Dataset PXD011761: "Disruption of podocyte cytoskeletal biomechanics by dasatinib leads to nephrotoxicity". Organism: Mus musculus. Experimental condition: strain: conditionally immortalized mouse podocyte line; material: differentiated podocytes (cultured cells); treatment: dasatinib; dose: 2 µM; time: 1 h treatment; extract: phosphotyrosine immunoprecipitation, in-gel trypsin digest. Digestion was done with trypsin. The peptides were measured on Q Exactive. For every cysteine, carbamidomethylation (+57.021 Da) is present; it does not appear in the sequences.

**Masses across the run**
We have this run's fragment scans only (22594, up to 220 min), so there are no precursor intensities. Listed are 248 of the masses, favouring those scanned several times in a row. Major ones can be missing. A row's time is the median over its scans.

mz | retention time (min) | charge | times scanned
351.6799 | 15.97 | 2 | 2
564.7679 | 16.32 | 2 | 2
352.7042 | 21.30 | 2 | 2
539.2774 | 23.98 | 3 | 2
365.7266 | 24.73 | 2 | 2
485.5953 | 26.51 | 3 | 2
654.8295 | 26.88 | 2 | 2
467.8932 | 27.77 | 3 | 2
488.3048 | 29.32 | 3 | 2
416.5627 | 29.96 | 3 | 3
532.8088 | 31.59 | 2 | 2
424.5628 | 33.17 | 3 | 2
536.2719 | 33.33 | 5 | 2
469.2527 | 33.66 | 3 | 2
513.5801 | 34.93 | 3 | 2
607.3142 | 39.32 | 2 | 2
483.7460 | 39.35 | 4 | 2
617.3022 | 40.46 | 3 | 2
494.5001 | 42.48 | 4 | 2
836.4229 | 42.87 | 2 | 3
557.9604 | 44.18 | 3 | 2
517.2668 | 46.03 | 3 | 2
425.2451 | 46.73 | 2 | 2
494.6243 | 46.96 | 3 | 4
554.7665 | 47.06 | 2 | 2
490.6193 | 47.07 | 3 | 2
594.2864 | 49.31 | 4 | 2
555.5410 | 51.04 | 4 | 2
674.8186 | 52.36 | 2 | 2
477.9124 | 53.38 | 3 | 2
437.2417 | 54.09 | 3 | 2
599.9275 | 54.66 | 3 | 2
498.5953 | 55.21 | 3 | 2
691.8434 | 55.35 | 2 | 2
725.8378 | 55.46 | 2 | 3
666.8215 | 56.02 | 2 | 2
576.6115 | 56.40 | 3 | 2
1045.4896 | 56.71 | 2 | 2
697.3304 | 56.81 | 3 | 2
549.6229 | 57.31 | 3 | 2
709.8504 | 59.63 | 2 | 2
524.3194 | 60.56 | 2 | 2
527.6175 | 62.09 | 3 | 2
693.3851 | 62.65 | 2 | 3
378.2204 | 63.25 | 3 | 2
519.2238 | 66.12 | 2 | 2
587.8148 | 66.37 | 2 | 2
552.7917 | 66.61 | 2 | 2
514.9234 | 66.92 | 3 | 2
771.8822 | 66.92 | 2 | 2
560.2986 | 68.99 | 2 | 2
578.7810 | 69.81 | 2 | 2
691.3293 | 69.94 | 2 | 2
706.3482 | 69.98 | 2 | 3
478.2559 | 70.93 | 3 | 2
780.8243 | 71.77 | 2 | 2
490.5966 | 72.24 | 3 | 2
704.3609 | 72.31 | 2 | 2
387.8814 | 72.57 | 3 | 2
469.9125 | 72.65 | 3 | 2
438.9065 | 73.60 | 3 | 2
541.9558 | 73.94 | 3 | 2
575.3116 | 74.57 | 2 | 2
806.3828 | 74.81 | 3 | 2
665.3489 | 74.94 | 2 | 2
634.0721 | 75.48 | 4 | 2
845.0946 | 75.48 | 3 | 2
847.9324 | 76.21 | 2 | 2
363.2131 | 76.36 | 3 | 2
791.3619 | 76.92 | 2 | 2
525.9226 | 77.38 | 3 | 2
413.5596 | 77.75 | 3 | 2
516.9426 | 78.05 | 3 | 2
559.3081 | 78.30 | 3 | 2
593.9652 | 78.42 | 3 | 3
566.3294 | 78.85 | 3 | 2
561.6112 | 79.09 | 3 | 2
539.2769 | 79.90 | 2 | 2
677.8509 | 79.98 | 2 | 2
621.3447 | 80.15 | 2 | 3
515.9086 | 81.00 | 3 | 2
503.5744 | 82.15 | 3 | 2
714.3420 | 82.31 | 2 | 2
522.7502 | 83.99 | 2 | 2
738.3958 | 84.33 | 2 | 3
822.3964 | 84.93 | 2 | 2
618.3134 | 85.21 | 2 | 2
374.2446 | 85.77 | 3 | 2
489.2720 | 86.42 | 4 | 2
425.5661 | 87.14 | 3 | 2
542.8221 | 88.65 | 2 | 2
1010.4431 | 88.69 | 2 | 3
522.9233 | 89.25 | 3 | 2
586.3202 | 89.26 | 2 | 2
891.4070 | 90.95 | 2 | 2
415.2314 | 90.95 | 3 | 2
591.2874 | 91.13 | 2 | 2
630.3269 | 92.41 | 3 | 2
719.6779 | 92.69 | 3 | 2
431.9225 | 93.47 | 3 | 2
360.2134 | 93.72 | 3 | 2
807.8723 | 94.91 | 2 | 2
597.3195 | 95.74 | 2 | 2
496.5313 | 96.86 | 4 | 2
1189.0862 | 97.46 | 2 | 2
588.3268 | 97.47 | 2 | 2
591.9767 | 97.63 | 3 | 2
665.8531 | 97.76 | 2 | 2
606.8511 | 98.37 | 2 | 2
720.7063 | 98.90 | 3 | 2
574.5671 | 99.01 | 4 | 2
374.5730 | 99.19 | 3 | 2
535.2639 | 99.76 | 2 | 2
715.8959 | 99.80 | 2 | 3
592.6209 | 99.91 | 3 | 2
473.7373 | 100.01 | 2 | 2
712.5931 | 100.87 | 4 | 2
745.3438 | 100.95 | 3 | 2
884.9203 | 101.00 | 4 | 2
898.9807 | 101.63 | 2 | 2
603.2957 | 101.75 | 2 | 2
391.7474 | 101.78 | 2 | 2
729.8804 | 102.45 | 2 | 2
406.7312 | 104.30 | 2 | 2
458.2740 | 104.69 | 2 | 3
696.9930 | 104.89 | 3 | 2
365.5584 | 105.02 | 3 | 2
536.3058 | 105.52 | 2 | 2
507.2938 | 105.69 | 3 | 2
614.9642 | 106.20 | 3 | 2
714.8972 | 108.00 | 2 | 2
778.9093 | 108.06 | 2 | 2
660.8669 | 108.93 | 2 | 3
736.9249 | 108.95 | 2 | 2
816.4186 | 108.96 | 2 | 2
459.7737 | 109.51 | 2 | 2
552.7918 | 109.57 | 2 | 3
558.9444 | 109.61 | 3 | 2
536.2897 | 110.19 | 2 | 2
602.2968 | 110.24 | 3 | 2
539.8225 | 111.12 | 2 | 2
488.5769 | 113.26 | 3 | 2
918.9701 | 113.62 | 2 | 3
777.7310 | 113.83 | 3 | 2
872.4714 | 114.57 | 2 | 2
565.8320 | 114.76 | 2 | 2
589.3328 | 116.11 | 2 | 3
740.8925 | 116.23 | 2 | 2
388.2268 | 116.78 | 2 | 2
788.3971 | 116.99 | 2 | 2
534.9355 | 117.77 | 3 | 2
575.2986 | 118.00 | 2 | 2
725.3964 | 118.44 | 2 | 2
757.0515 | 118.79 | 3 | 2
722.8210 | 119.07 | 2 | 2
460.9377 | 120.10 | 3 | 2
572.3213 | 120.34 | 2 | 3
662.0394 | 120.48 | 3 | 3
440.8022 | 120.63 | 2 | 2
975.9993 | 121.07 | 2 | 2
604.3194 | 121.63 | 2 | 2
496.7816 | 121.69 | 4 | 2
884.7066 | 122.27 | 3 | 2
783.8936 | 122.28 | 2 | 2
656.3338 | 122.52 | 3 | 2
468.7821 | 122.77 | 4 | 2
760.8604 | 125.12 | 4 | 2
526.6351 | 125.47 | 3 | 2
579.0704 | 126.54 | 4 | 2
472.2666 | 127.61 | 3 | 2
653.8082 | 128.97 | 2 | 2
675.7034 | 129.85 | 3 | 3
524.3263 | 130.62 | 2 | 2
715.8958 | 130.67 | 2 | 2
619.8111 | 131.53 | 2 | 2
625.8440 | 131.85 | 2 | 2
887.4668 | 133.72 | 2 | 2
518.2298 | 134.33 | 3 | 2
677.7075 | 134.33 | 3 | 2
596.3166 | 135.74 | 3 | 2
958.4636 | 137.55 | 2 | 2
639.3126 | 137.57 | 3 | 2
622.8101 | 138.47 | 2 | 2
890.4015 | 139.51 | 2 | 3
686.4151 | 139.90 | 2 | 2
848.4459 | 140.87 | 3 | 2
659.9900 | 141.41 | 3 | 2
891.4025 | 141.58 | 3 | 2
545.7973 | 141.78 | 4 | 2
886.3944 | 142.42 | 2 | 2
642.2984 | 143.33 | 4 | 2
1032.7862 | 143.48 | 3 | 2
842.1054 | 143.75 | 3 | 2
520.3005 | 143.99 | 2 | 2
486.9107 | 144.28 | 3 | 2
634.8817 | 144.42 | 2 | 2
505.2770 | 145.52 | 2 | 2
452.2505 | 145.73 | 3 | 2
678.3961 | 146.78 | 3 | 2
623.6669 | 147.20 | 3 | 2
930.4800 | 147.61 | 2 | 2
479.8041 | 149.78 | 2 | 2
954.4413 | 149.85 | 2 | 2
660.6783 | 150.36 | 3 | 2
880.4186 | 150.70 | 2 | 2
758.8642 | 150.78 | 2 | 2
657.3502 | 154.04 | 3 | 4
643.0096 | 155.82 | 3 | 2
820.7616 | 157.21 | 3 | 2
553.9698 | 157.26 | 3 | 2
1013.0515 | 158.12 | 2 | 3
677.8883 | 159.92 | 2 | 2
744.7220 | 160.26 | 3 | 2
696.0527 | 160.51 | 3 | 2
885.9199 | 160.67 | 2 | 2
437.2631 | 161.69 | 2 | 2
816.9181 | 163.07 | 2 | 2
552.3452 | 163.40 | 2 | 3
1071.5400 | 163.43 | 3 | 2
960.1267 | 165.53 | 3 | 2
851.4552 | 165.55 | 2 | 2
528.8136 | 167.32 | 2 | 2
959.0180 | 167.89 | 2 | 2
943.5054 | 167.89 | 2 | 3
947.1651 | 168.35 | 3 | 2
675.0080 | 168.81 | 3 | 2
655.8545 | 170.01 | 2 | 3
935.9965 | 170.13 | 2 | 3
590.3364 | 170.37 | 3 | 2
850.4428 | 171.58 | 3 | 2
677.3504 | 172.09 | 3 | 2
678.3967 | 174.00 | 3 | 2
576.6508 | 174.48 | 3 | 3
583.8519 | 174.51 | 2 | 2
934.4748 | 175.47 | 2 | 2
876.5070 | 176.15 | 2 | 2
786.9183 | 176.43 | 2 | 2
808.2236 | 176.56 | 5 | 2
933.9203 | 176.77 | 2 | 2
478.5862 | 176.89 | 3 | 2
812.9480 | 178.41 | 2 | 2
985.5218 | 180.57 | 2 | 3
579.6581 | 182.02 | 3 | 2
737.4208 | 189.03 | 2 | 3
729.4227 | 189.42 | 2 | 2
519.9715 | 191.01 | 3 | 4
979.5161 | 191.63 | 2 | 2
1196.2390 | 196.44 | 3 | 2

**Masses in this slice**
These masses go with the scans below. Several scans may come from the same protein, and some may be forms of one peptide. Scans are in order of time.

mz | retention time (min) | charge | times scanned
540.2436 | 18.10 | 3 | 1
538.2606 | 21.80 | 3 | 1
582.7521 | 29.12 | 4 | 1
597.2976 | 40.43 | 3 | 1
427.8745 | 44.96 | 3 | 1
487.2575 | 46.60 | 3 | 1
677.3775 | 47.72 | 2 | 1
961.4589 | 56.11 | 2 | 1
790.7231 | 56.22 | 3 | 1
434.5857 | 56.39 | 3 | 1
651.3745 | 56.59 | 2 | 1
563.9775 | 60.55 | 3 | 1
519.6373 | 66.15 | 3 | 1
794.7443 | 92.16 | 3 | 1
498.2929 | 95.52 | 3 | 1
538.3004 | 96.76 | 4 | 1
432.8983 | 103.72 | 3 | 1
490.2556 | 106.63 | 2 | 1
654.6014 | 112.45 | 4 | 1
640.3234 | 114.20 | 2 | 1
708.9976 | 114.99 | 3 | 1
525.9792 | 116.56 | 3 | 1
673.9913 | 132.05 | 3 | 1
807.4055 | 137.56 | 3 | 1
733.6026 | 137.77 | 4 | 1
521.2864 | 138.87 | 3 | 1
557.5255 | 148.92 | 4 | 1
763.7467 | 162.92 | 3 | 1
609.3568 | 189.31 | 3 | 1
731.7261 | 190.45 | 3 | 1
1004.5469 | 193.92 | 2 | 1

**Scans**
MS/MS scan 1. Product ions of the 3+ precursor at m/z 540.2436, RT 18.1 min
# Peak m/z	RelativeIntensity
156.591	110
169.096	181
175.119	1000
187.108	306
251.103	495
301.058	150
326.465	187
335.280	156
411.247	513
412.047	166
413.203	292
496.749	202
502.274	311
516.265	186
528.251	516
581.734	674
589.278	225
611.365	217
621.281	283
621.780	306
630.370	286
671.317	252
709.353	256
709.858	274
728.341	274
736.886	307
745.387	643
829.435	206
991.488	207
Matched peaks:
175.12	y1 +R
502.27	y4 +NNV
630.37	y5 +K
528.25	y8(2+) +YM(ox)D
621.28	y10(2+) +GE
187.11	a2
621.78	y10(2+) M+1
Potential peptides: {"VDYGEYM(ox)DKNNVR": "99%"}
From: Single-stranded DNA-binding protein, mitochondrial (Ssbp1, Q9CYR0)

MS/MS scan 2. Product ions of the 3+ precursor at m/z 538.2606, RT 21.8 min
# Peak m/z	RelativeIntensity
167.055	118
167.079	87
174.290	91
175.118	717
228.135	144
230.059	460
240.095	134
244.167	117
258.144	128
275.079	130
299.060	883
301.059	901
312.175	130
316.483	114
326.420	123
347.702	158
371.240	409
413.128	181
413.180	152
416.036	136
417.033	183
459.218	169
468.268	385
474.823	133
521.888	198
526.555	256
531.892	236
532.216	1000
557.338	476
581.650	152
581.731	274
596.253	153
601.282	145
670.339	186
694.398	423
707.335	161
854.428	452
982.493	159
Matched peaks:
175.12	y1 +R
371.24	y3 +PV
557.34	y5 +SV
694.40	y6 +H
347.70	y6(2+)
854.43	y7 +C
982.49	y8 +Q
275.08	b2 +CN
532.22	b5 +SGL
258.14	internal SGL
Potential peptides: {"CNSGLVQCHSVPVR": "99%"}
From: Tissue-type plasminogen activator (Plat, P11214)

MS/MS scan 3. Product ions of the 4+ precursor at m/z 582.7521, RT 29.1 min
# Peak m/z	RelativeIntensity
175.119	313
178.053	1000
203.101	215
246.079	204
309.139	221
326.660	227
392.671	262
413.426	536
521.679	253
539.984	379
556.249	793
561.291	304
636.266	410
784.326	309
Matched peaks:
175.12	y1 +R
784.33	y8
392.67	y8(2+)
556.25	y13(2+)
636.27	y14(2+) +C
Potential peptides: {"GREPASCEGLCGGGGVGAHGDGDR": "60%"}
From: Myosin light chain kinase, smooth muscle (Mylk, Q6PDN3), if the peptide is right

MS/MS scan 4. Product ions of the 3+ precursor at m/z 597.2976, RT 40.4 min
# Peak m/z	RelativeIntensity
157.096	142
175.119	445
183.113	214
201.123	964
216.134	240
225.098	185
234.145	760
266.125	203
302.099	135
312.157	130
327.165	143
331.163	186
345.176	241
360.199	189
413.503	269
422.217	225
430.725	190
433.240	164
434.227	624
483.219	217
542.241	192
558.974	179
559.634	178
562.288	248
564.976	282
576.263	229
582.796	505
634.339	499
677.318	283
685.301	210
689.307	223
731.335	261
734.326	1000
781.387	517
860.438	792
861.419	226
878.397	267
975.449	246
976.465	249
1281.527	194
Matched peaks:
234.15	y2 +SK
434.23	y4 +AE
634.34	y6 +TV
860.44	y8 +PE
430.73	y8(2+)
975.45	y9 +D
781.39	y15(2+)
216.13	y2-18
345.18	y3-18
312.16	b3-18
483.22	b5-18
201.12	a2
157.10	internal GV
331.16	internal SKD
Potential peptides: {"EVTNGVSKDPETVAESK": "90%"}
From: Myosin light chain kinase, smooth muscle (Mylk, Q6PDN3)

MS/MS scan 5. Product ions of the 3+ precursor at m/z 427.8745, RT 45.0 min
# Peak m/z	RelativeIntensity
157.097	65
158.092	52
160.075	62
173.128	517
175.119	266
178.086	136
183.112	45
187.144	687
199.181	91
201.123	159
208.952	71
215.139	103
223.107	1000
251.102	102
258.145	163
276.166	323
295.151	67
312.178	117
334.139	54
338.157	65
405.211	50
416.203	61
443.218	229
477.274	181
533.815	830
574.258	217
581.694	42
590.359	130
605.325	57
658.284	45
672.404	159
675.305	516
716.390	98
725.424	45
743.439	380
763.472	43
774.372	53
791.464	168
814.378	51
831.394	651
Matched peaks:
175.12	y1 +R
312.18	y2 +H
443.22	y3 +M
574.26	y4 +M
675.31	y5 +T
338.16	y5(2+)
774.37	y6 +V
831.39	y7 +G
416.20	y7(2+)
251.10	b2 +SY
158.09	y1-17
295.15	y2-17
658.28	y5-17
334.14	b3-18
223.11	a2
157.10	internal VG
173.13	internal TV-28
183.11	internal TV-18
201.12	internal TV
258.15	internal TVG
Potential peptides: {"SYTVGVTMMHR": "99%"}
From: Serpin H1 (Serpinh1, P19324)

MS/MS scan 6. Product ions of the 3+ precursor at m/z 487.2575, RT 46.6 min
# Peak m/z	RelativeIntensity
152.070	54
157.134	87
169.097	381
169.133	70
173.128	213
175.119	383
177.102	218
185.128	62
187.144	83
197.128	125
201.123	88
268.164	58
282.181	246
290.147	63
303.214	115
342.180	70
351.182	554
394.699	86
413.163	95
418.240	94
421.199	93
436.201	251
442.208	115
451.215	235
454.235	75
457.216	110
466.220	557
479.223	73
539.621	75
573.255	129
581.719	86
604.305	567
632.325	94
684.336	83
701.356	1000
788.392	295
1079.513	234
Matched peaks:
303.21	y2 +RK
418.24	y3 +D
604.31	y5 +GE
701.36	y6 +P
351.18	y6(2+)
788.39	y7 +S
394.70	y7(2+)
1079.51	y10 +GSF
632.33	y12(2+) +AI
454.24	y13(3+) +P
197.13	b2 +VP
268.16	b3 +A
684.34	y6-17
342.18	y6-18(2+)
169.13	a2
157.13	internal AI-28
169.10	internal PA
185.13	internal AI
282.18	internal PAI
Potential peptides: {"VPAIGSFSPGEDRK": "99%"}
From: Myosin light chain kinase, smooth muscle (Mylk, Q6PDN3)

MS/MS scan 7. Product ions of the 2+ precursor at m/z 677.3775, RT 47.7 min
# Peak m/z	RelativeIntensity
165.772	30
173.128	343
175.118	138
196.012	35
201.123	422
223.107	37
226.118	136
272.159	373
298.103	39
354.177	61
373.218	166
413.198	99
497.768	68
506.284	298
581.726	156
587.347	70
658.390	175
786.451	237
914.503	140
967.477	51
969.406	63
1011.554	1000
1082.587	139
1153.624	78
Matched peaks:
175.12	y1 +R
373.22	y3 +PT
587.35	y5 +TL
658.39	y6 +A
786.45	y7 +Q
914.50	y8 +Q
1011.55	y9 +P
506.28	y9(2+)
1082.59	y10 +A
1153.62	y11 +A
201.12	b2 +SL
272.16	b3 +A
497.77	y9-17(2+)
173.13	a2
226.12	internal PQ
354.18	internal PQQ
Potential peptides: {"SLAAPQQATLPTR": "99%"}
From: Myosin light chain kinase, smooth muscle (Mylk, Q6PDN3)

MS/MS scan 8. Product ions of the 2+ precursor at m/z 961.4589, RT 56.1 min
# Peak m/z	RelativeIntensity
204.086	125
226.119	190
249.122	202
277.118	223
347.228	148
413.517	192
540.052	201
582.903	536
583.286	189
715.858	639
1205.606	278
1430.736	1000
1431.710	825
Matched peaks:
347.23	y3 +TVK
1205.61	y11
1430.74	y13 +PQ
715.86	y13(2+)
277.12	b2 +FE
249.12	a2
226.12	internal QP
Potential peptides: {"FESQPQSQEVTEGQTVK": "90%"}
From: Myosin light chain kinase, smooth muscle (Mylk, Q6PDN3)

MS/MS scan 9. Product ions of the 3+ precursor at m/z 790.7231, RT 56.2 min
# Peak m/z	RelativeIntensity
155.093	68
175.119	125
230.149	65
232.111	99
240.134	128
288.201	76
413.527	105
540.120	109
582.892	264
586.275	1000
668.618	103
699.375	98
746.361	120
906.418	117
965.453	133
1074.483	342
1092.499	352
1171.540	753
Matched peaks:
175.12	y1 +R
288.20	y2 +L
1074.48	y9
1171.54	y10 +P
586.28	y10(2+)
699.38	b6
230.15	internal TK
Potential peptides: {"LAEKEQAEATKPPAEACEELR": "90%"}
From: Ankycorbin (Rai14, Q9EP71)

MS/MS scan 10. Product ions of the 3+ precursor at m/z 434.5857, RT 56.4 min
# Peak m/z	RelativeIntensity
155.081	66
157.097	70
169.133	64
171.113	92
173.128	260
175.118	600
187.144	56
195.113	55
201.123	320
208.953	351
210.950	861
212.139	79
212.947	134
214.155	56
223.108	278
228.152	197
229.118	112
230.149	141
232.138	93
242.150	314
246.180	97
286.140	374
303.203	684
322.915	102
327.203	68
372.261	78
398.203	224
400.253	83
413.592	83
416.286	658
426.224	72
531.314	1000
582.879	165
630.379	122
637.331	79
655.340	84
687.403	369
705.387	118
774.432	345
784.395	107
Matched peaks:
246.18	y2 +VK
303.20	y3 +G
416.29	y4 +I
531.31	y5 +D
630.38	y6 +V
687.40	y7 +G
774.43	y8 +S
230.15	b2 +TK
400.25	b4 +GL
212.14	b2-18
655.34	b7-17
372.26	a4
157.10	internal GV
171.11	internal GL
201.12	internal DI-28
214.16	internal LQ-28
229.12	internal DI
242.15	internal LQ
286.14	internal DIG
Potential peptides: {"TKGLQSGVDIGVK": "99%"}
From: Calponin-2 (Cnn2, Q08093)

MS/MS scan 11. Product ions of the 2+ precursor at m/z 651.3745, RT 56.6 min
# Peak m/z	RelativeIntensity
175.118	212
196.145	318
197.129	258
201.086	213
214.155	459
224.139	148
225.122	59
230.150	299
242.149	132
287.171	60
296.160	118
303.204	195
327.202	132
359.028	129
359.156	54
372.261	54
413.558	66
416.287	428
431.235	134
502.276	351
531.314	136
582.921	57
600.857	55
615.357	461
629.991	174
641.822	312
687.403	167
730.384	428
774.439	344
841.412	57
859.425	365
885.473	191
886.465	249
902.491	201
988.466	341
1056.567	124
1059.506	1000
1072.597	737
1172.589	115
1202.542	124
The same neutral mass as scan 10, at another charge and at about the same time. Recurring here: scan 10's b2, y3, y4, y5, y7 and y8.
Matched peaks:
303.20	y3 +GVK
416.29	y4 +I
531.31	y5 +D
687.40	y7 +GV
774.44	y8 +S
902.49	y9 +Q
1072.60	y11 +GL
600.86	y12(2+) +K
230.15	b2 +TK
287.17	b3 +G
886.47	b9
1056.57	b11 +IG
885.47	y9-17
359.16	internal SGVD
Potential peptides: {"TKGLQSGVDIGVK": "99%"}
From: Calponin-2 (Cnn2, Q08093)
Probable co-eluting peptide: QLAEEDLAQQR (2+, m/z 650.83): y1 175.12, b2 242.15, y3 431.24, y4 502.28, y5 615.36, y6 730.38, y7 859.43, y8 988.47, y9 1059.51, y10 1172.59

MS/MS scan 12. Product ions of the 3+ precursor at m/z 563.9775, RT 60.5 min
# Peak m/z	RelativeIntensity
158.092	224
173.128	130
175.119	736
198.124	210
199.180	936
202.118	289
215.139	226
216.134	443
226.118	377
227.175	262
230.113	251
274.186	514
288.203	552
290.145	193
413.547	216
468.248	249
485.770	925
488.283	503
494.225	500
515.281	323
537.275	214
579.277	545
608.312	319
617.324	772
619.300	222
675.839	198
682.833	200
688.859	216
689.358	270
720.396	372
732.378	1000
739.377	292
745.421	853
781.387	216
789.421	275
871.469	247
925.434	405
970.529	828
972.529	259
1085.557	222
Matched peaks:
175.12	y1 +R
288.20	y2 +L
488.28	y4 +AE
617.32	y5 +E
745.42	y6 +K
970.53	y8 +PQ
485.77	y8(2+)
1085.56	y9 +D
688.86	y11(2+) +KY
732.38	y12(2+) +S
227.18	b2 +LL
720.40	b6
158.09	y1-17
199.18	a2
198.12	internal PQ-28
216.13	internal SK
226.12	internal PQ
494.23	internal SKYD
689.36	y11(2+) M+1
Potential peptides: {"LLSKYDPQKEAELR": "99%"}
From: Calponin-2 (Cnn2, Q08093)

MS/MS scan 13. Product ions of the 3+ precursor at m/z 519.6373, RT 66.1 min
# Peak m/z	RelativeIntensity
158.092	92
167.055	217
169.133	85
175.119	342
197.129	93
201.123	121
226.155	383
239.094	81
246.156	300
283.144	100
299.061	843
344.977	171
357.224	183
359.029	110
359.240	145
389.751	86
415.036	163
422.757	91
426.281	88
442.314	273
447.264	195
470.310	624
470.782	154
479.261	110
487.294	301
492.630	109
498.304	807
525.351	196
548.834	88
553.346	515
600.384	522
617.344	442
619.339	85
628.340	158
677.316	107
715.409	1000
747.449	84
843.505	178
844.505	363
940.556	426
Matched peaks:
175.12	y1 +R
246.16	y2 +A
359.24	y3 +L
487.29	y4 +Q
600.38	y5 +I
715.41	y6 +D
843.51	y7 +K
940.56	y8 +P
470.78	y8(2+)
357.22	b3 +RVT
470.31	b4 +I
617.34	b5 +M(ox)
479.26	b8(2+) +PKD
158.09	y1-17
553.35	b5-64
442.31	a4
498.30	precursor-64(3+)
201.12	internal VT
226.16	internal PK
Potential peptides: {"RVTIM(ox)PKDIQLAR": "99%"}
From: Histone H3.3 (H3-3a, P84244) (or a close relative)

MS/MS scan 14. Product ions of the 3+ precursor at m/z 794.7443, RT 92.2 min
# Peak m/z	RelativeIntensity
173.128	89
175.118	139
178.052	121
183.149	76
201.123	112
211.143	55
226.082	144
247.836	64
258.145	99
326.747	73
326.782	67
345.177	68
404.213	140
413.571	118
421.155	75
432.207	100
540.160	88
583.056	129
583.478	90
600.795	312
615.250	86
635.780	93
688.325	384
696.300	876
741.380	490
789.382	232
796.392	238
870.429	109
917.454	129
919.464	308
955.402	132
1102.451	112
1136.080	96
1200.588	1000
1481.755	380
Matched peaks:
175.12	y1 +R
688.33	y6
1200.59	y11
600.80	y11(2+)
1481.76	y14 +PLA
741.38	y14(2+)
919.46	y17(2+) +VEQ
201.12	b2 +IS
432.21	b5 +SSG
173.13	a2
404.21	a5
183.15	internal PL-28
211.14	internal PL
258.15	internal SGI
345.18	internal DKT
Potential peptides: {"ISSSGIVEQPLAPADKTPGTEER": "90%"}
From: Protein O-mannosyl-transferase TMTC3 (Tmtc3, Q8BRH0)

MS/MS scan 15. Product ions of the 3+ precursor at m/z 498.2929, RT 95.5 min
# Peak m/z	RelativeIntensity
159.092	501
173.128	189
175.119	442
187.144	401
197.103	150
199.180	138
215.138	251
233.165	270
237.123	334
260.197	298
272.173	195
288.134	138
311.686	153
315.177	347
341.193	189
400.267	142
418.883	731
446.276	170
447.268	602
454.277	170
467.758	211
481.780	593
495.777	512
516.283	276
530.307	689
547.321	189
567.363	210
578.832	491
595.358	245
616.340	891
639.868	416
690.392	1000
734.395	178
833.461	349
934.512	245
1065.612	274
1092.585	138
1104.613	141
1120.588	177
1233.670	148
Matched peaks:
260.20	y2 +LK
446.28	y3 +W
547.32	y4 +T
1065.61	y9
639.87	y11(2+) +GR
690.39	y12(2+) +T
215.14	b2 +IT
311.69	b6(2+)
1233.67	b11
187.14	a2
315.18	internal TGR
159.09	imm(W)
Potential peptides: {"ITGRPPPQVTWLK": "99%"}
From: Myosin light chain kinase, smooth muscle (Mylk, Q6PDN3)

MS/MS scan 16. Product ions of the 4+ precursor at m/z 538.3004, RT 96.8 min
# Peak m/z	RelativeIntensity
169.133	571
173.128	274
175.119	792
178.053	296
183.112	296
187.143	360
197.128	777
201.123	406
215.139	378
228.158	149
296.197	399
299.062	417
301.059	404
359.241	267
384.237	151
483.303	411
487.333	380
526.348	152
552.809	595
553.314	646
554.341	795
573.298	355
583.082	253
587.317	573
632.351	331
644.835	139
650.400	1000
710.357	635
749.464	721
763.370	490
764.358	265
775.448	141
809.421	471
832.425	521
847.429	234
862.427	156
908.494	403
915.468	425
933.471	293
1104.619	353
Matched peaks:
573.30	y6
710.36	y7 +H
809.42	y8 +V
908.49	y9 +V
1104.62	y11 +PV
552.81	y11(2+)
384.24	b3 +IRN
483.30	b4 +V
554.34	b5 +A
832.43	b7 +YD
933.47	b8 +T
915.47	b8-18
526.35	a5
296.20	internal PVV
553.31	y11(2+) M+1
Potential peptides: {"IRNVAYDTLPVVVHGNGPTK": "99%"}
From: Multifunctional procollagen lysine hydroxylase and glycosyltransferase LH3 (Plod3, Q9R0E1)

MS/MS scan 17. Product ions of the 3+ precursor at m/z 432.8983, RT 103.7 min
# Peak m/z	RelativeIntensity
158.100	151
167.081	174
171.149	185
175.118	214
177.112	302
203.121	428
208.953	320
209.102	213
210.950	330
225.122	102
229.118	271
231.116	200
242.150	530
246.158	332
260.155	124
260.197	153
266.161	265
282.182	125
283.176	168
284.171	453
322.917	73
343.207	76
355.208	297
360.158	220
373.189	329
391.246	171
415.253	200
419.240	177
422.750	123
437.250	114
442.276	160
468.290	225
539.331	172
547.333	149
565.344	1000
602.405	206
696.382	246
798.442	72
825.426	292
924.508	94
Matched peaks:
284.17	y2 +HK
355.21	y3 +A
468.29	y4 +L
565.34	y5 +P
283.18	y5(2+)
696.38	y6 +M
825.43	y7 +E
242.15	b2 +LQ
373.19	b3 +M
266.16	y2-18
225.12	b2-17
282.18	internal PLA
360.16	internal MVE
419.24	internal PLAH
Potential peptides: {"LQMVEMPLAHK": "99%"}
From: Serpin H1 (Serpinh1, P19324)

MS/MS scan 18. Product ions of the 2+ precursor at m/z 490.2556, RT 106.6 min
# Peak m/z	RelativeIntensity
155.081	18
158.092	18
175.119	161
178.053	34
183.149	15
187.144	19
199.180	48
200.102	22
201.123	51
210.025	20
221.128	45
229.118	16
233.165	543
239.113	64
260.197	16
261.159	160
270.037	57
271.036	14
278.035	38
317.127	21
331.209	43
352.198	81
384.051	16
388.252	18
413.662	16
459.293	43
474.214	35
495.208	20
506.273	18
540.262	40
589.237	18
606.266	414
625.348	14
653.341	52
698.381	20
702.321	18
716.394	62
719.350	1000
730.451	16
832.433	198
Matched peaks:
175.12	y1 +R
331.21	y3 +GV
606.27	y5 +DC
719.35	y6 +L
832.43	y7 +L
261.16	b2 +FL
158.09	y1-17
474.21	y4-17
589.24	y5-17
702.32	y6-17
233.17	a2
201.12	internal LD-28
229.12	internal LD
317.13	internal CGV
Potential peptides: {"FLLDCGVR": "99%"}
From: Myosin light chain kinase, smooth muscle (Mylk, Q6PDN3)

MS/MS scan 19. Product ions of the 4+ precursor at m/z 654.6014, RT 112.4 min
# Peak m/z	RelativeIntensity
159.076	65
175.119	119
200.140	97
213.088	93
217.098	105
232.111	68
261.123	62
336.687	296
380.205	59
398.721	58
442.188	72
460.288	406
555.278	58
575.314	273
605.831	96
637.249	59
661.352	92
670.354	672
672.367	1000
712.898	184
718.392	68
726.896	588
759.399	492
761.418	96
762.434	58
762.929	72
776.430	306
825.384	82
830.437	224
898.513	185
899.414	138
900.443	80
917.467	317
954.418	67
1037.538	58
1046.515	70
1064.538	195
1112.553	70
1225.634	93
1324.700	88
Matched peaks:
175.12	y1 +R
460.29	y4 +ATI
575.31	y5 +D
672.37	y6 +P
336.69	y6(2+)
759.40	y7 +S
380.21	y7(2+)
830.44	y8 +A
917.47	y9 +S
1064.54	y10 +F
898.51	b8
605.83	b11(2+) +PSQ
670.35	b12(2+) +E
726.90	b13(2+) +L
776.43	b14(2+) +V
900.44	y9-17
661.35	b12-18(2+)
159.08	internal SA
213.09	internal PD
555.28	internal PSQEL
Potential peptides: {"KVTSVVFHPSQELVFSASPDATIR": "99%"}
From: Pre-mRNA-processing factor 19 (Prpf19, Q99KP6)

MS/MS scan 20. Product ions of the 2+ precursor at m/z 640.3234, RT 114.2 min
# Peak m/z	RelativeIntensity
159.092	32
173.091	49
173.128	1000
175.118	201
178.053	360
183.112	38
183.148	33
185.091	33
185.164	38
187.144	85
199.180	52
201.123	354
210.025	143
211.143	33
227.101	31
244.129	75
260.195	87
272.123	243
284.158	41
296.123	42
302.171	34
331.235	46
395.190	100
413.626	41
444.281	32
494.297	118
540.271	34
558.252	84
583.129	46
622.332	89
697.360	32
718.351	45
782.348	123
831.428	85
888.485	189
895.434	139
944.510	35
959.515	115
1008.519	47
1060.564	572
Matched peaks:
782.35	y6
895.43	y7 +L
1008.52	y8 +I
272.12	b3 +DGV
718.35	y6-64
244.13	a3
Potential peptides: {"DGVILCTLM(ox)NK": "90%"}
From: Calponin-2 (Cnn2, Q08093)

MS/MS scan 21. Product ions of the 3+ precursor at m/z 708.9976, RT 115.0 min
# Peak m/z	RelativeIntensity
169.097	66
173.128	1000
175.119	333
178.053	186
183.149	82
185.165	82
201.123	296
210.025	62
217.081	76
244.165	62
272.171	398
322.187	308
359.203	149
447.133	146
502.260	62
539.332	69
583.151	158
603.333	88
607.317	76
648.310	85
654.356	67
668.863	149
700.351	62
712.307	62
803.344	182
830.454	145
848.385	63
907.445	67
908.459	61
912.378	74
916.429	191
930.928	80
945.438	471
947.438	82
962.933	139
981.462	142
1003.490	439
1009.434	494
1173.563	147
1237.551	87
Matched peaks:
175.12	y1 +R
322.19	y2 +F
712.31	y5 +QM(ox)D
1009.43	y8 +PAE
1237.55	y10 +DI
962.93	y16(2+)
201.12	b2 +TV
648.31	y5-64
848.39	y7-64
945.44	y8-64
930.93	y16-64(2+)
173.13	a2
447.13	internal SEDD
Potential peptides: {"TVSEDDLKDIPAEQM(ox)DFR": "90%"}
From: Myosin light chain kinase, smooth muscle (Mylk, Q6PDN3)

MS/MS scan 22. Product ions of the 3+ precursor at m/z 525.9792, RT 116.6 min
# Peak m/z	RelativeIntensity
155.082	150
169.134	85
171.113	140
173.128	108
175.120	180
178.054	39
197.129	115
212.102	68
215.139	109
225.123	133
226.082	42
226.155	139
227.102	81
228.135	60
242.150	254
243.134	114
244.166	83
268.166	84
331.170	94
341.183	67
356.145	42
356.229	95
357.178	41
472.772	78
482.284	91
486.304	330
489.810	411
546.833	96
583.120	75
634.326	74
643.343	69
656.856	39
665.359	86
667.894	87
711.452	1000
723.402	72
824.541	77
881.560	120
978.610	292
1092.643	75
Matched peaks:
175.12	y1 +R
486.30	y4 +PLT
711.45	y6 +PK
356.23	y6(2+)
824.54	y7 +L
881.56	y8 +G
978.61	y9 +P
489.81	y9(2+)
546.83	y10(2+) +N
667.89	y12(2+) +LE
242.15	b2 +LQ
225.12	b2-17
155.08	internal PG
171.11	internal GL
197.13	internal LT-18
212.10	internal NP
215.14	internal LT
226.16	internal PK
243.13	internal LE
268.17	internal PGL
357.18	internal LEN
Potential peptides: {"LQLENPGLPKPLTR": "99%"}
From: Cyclin-dependent kinase 18 (Cdk18, Q04899)

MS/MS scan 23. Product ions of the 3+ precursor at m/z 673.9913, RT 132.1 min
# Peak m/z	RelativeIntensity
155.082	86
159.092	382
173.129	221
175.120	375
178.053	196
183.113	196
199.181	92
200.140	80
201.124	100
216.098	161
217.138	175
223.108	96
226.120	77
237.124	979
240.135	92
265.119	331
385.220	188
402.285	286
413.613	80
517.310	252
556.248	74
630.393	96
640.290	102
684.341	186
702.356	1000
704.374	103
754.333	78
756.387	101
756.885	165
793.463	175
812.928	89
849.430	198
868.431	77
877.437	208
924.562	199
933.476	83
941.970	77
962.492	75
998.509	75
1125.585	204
Matched peaks:
385.22	y3 +HTK
702.36	y6 +PGY
849.43	y7 +F
962.49	y8 +L
1125.59	y9 +Y
265.12	b2 +TY
684.34	y6-18
237.12	a2
155.08	internal GP
Potential peptides: {"TYVGPM(ox)TEYLFPGYHTK": "90%"}
From: Multifunctional procollagen lysine hydroxylase and glycosyltransferase LH3 (Plod3, Q9R0E1)

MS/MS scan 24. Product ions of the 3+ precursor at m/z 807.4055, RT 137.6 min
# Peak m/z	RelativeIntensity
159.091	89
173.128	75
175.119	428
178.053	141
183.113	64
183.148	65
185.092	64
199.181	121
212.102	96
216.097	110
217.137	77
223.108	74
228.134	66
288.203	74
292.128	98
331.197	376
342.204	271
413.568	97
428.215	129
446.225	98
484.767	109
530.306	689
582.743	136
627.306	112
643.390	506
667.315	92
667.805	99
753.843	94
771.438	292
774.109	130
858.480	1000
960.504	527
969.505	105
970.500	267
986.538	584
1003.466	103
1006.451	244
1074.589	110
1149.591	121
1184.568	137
Matched peaks:
175.12	y1 +R
288.20	y2 +I
530.31	y4 +NQ
643.39	y5 +I
771.44	y6 +Q
858.48	y7 +S
986.54	y8 +Q
1149.59	y9 +Y
969.51	b8
1184.57	b11 +GGT
484.77	y8-18(2+)
627.31	b12-18(2+)
216.10	internal QS
228.13	internal IN
292.13	internal YQ
Potential peptides: {"KLSVACFYGGTSYQSQINQIR": "99%"}
From: ATP-dependent RNA helicase DDX50 (Ddx50, Q99MJ9)

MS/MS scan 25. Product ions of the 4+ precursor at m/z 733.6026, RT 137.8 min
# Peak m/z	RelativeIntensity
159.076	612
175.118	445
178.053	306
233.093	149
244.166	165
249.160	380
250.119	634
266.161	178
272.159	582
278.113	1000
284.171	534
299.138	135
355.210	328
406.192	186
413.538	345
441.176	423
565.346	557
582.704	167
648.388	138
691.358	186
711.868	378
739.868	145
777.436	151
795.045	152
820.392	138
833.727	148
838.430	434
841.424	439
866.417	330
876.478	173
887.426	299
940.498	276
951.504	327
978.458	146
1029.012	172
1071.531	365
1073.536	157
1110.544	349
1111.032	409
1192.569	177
Compared with scan 17, the neutral mass is about 1634.71 Da heavier. Recurring here: scan 17's y2, y3 and y5.
Matched peaks:
284.17	y2 +HK
355.21	y3 +A
565.35	y5 +PL
841.42	y7 +EM(ox)
940.50	y8 +V
1071.53	y9 +M
1029.01	y17(2+)
1110.54	y18(2+) +Y
795.05	y19(3+) +Y
887.43	y21(3+) +YN
159.08	b2 +TG
272.16	b3 +L
266.16	y2-18
244.17	a3
441.18	internal YNY
Potential peptides: {"TGLYNYYDDEKEKLQMVEM(ox)PLAHK": "90%"}
From: Serpin H1 (Serpinh1, P19324)

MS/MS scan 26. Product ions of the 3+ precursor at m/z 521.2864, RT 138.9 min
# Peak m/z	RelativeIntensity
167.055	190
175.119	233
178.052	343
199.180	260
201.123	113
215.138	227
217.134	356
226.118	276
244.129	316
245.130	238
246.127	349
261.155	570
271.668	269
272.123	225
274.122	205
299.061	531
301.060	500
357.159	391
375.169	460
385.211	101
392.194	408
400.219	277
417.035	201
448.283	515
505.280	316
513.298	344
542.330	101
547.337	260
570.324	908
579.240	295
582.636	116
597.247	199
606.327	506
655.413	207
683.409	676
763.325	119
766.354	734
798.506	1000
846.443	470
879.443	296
Matched peaks:
261.16	y2 +NK
392.19	y3 +M
505.28	y4 +L
606.33	y5 +T
766.35	y6 +C
879.44	y7 +L
570.32	b6
683.41	b7 +I
244.13	y2-17
375.17	y3-17
542.33	a6
655.41	a7
272.12	internal DGV
385.21	internal DGVI
400.22	internal KDGV
Potential peptides: {"GLKDGVILCTLMNK": "99%"}
From: Calponin-2 (Cnn2, Q08093)

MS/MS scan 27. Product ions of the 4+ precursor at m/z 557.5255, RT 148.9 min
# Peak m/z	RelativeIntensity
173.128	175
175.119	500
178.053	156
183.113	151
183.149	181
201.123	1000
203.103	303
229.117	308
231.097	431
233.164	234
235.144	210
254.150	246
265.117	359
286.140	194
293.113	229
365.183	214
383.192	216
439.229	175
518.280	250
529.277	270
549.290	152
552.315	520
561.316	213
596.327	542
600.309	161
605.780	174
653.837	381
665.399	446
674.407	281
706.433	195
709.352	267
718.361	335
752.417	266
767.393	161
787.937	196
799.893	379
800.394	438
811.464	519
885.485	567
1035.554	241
Matched peaks:
175.12	y1 +R
561.32	y4 +CLL
674.41	y5 +L
811.46	y6 +H
1035.55	y8 +SH
518.28	y8(2+)
596.33	y10(2+) +GV
653.84	y11(2+) +D
718.36	y12(2+) +E
799.89	y13(2+) +Y
709.35	y12-18(2+)
383.19	b4-18
800.39	y13(2+) M+1
Potential peptides: {"EGITEVYEDGVSHHLCLLR": "99%"}
From: Myosin light chain kinase, smooth muscle (Mylk, Q6PDN3)

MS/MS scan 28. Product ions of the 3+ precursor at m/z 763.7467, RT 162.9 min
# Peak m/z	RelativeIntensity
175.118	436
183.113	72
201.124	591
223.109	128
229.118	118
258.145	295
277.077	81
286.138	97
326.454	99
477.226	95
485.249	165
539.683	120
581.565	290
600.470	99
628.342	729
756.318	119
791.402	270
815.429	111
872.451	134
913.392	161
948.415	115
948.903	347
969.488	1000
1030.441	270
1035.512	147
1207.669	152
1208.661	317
Matched peaks:
175.12	y1 +R
477.23	y4 +ACA
815.43	y8
872.45	y9 +G
969.49	y10 +P
485.25	y10(2+)
1207.67	b12
Potential peptides: {"VGGRPAWLGLAELPGPGALACAR": "90%"}
From: Programmed cell death protein 2 (Pdcd2, P46718)

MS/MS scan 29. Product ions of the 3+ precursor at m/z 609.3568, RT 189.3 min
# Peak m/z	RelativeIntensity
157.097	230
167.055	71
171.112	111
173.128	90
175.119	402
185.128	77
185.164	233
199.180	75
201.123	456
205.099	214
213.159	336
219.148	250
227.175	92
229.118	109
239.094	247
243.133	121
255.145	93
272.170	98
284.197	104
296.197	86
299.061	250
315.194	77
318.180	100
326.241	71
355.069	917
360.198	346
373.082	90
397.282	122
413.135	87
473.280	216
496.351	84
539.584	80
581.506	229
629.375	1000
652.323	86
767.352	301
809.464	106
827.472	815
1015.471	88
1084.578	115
Matched peaks:
175.12	y1 +R
272.17	y2 +P
629.38	y5 +PFL
315.19	y5(2+)
827.47	y7 +PT
1084.58	y9 +EQ
213.16	b2 +VL
326.24	b3 +L
397.28	b4 +A
496.35	b5 +V
255.15	y2-17
809.46	y7-18
185.16	a2
171.11	internal AV
185.13	internal LA
199.18	internal LL-28
201.12	internal VE-28
227.18	internal LL
229.12	internal VE
284.20	internal LAV
318.18	internal AVF
Potential peptides: {"VLLAVFVEQPTPFLPR": "99%"}
From: Multifunctional procollagen lysine hydroxylase and glycosyltransferase LH3 (Plod3, Q9R0E1)

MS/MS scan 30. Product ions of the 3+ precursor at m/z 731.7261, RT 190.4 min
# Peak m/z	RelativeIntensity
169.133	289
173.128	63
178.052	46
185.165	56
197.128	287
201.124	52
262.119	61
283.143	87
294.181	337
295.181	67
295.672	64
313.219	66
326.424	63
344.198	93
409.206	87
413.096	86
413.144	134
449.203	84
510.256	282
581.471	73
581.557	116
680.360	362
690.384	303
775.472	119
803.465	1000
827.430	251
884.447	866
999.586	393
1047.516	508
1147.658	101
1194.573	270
Matched peaks:
294.18	y2 +FK
409.21	y3 +D
510.26	y4 +T
680.36	y6 +GL
827.43	y7 +F
884.45	y8 +G
1047.52	y9 +Y
1194.57	y10 +F
690.38	b6
803.47	b7 +I
999.59	b9 +PV
775.47	a7
169.13	internal PV-28
197.13	internal PV
262.12	internal GFG
344.20	internal PVF
449.20	internal DYLG
Potential peptides: {"KLDYLGIPVFYGFGLTDFK": "99%"}
From: Serine/threonine-protein kinase VRK2 (Vrk2, Q8BN21)

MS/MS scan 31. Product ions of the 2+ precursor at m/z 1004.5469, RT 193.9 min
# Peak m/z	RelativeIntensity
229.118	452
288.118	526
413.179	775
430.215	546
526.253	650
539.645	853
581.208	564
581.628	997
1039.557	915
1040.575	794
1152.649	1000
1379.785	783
Matched peaks:
526.25	y4
1039.56	y9
1152.65	y10 +L
1379.79	y12 +NL
229.12	b2 +LD
288.12	internal TEG
Potential peptides: {"LDTEGINLLSSLLLYESK": "90%"}
From: Cyclin-dependent kinase 18 (Cdk18, Q04899)

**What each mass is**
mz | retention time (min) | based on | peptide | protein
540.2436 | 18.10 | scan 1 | VDYGEYM(ox)DKNNVR | Ssbp1
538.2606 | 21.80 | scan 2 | CNSGLVQCHSVPVR | Plat
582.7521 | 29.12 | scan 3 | GREPASCEGLCGGGGVGAHGDGDR (uncertain) | Mylk, if the peptide is right
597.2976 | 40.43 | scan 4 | EVTNGVSKDPETVAESK | Mylk
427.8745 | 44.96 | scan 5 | SYTVGVTMMHR | Serpinh1
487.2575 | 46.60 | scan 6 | VPAIGSFSPGEDRK | Mylk
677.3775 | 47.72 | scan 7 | SLAAPQQATLPTR | Mylk
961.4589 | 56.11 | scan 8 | FESQPQSQEVTEGQTVK | Mylk
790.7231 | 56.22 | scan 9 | LAEKEQAEATKPPAEACEELR | Rai14
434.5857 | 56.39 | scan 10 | TKGLQSGVDIGVK | Cnn2
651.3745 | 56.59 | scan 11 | TKGLQSGVDIGVK | Cnn2
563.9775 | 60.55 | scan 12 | LLSKYDPQKEAELR | Cnn2
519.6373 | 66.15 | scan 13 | RVTIM(ox)PKDIQLAR | H3-3a (or a close relative)
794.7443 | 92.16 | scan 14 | ISSSGIVEQPLAPADKTPGTEER | Tmtc3
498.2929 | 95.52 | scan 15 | ITGRPPPQVTWLK | Mylk
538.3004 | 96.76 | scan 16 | IRNVAYDTLPVVVHGNGPTK | Plod3
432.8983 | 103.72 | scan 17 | LQMVEMPLAHK | Serpinh1
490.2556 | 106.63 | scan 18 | FLLDCGVR | Mylk
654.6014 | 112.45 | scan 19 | KVTSVVFHPSQELVFSASPDATIR | Prpf19
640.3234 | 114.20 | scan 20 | DGVILCTLM(ox)NK | Cnn2
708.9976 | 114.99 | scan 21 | TVSEDDLKDIPAEQM(ox)DFR | Mylk
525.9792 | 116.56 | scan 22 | LQLENPGLPKPLTR | Cdk18
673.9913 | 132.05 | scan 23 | TYVGPM(ox)TEYLFPGYHTK | Plod3
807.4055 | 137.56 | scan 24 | KLSVACFYGGTSYQSQINQIR | Ddx50
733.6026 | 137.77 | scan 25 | TGLYNYYDDEKEKLQMVEM(ox)PLAHK | Serpinh1
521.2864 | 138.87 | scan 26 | GLKDGVILCTLMNK | Cnn2
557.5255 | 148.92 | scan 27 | EGITEVYEDGVSHHLCLLR | Mylk
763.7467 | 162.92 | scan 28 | VGGRPAWLGLAELPGPGALACAR | Pdcd2
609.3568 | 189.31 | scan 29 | VLLAVFVEQPTPFLPR | Plod3
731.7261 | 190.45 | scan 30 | KLDYLGIPVFYGFGLTDFK | Vrk2
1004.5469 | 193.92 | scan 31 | LDTEGINLLSSLLLYESK | Cdk18

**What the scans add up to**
- Scans 4, 6, 7, 8, 15, 18, 21 and 27: 8 peptides of Myosin light chain kinase, smooth muscle (Mylk, Q6PDN3). These scans cover residues 79-86, 179-191, 269-285, 348-374, 404-420, 446-464 and 897-914 of its 1941 residues. Scan 3 may belong here too.
- Scans 5, 17 and 25: 3 peptides of Serpin H1 (Serpinh1, P19324). These scans cover residues 228-262 of its 417 residues.
- Scans 10, 11, 12, 20 and 26: 4 peptides of Calponin-2 (Cnn2, Q08093). These scans cover residues 22-35, 53-66 and 133-145 of its 305 residues.
- Scans 16, 23 and 29: 3 peptides of Multifunctional procollagen lysine hydroxylase and glycosyltransferase LH3 (Plod3, Q9R0E1). These scans cover residues 243-262, 301-316 and 632-648 of its 741 residues.
- Scans 22 and 31: 2 peptides of Cyclin-dependent kinase 18 (Cdk18, Q04899). These scans cover residues 90-103 and 371-388 of its 451 residues.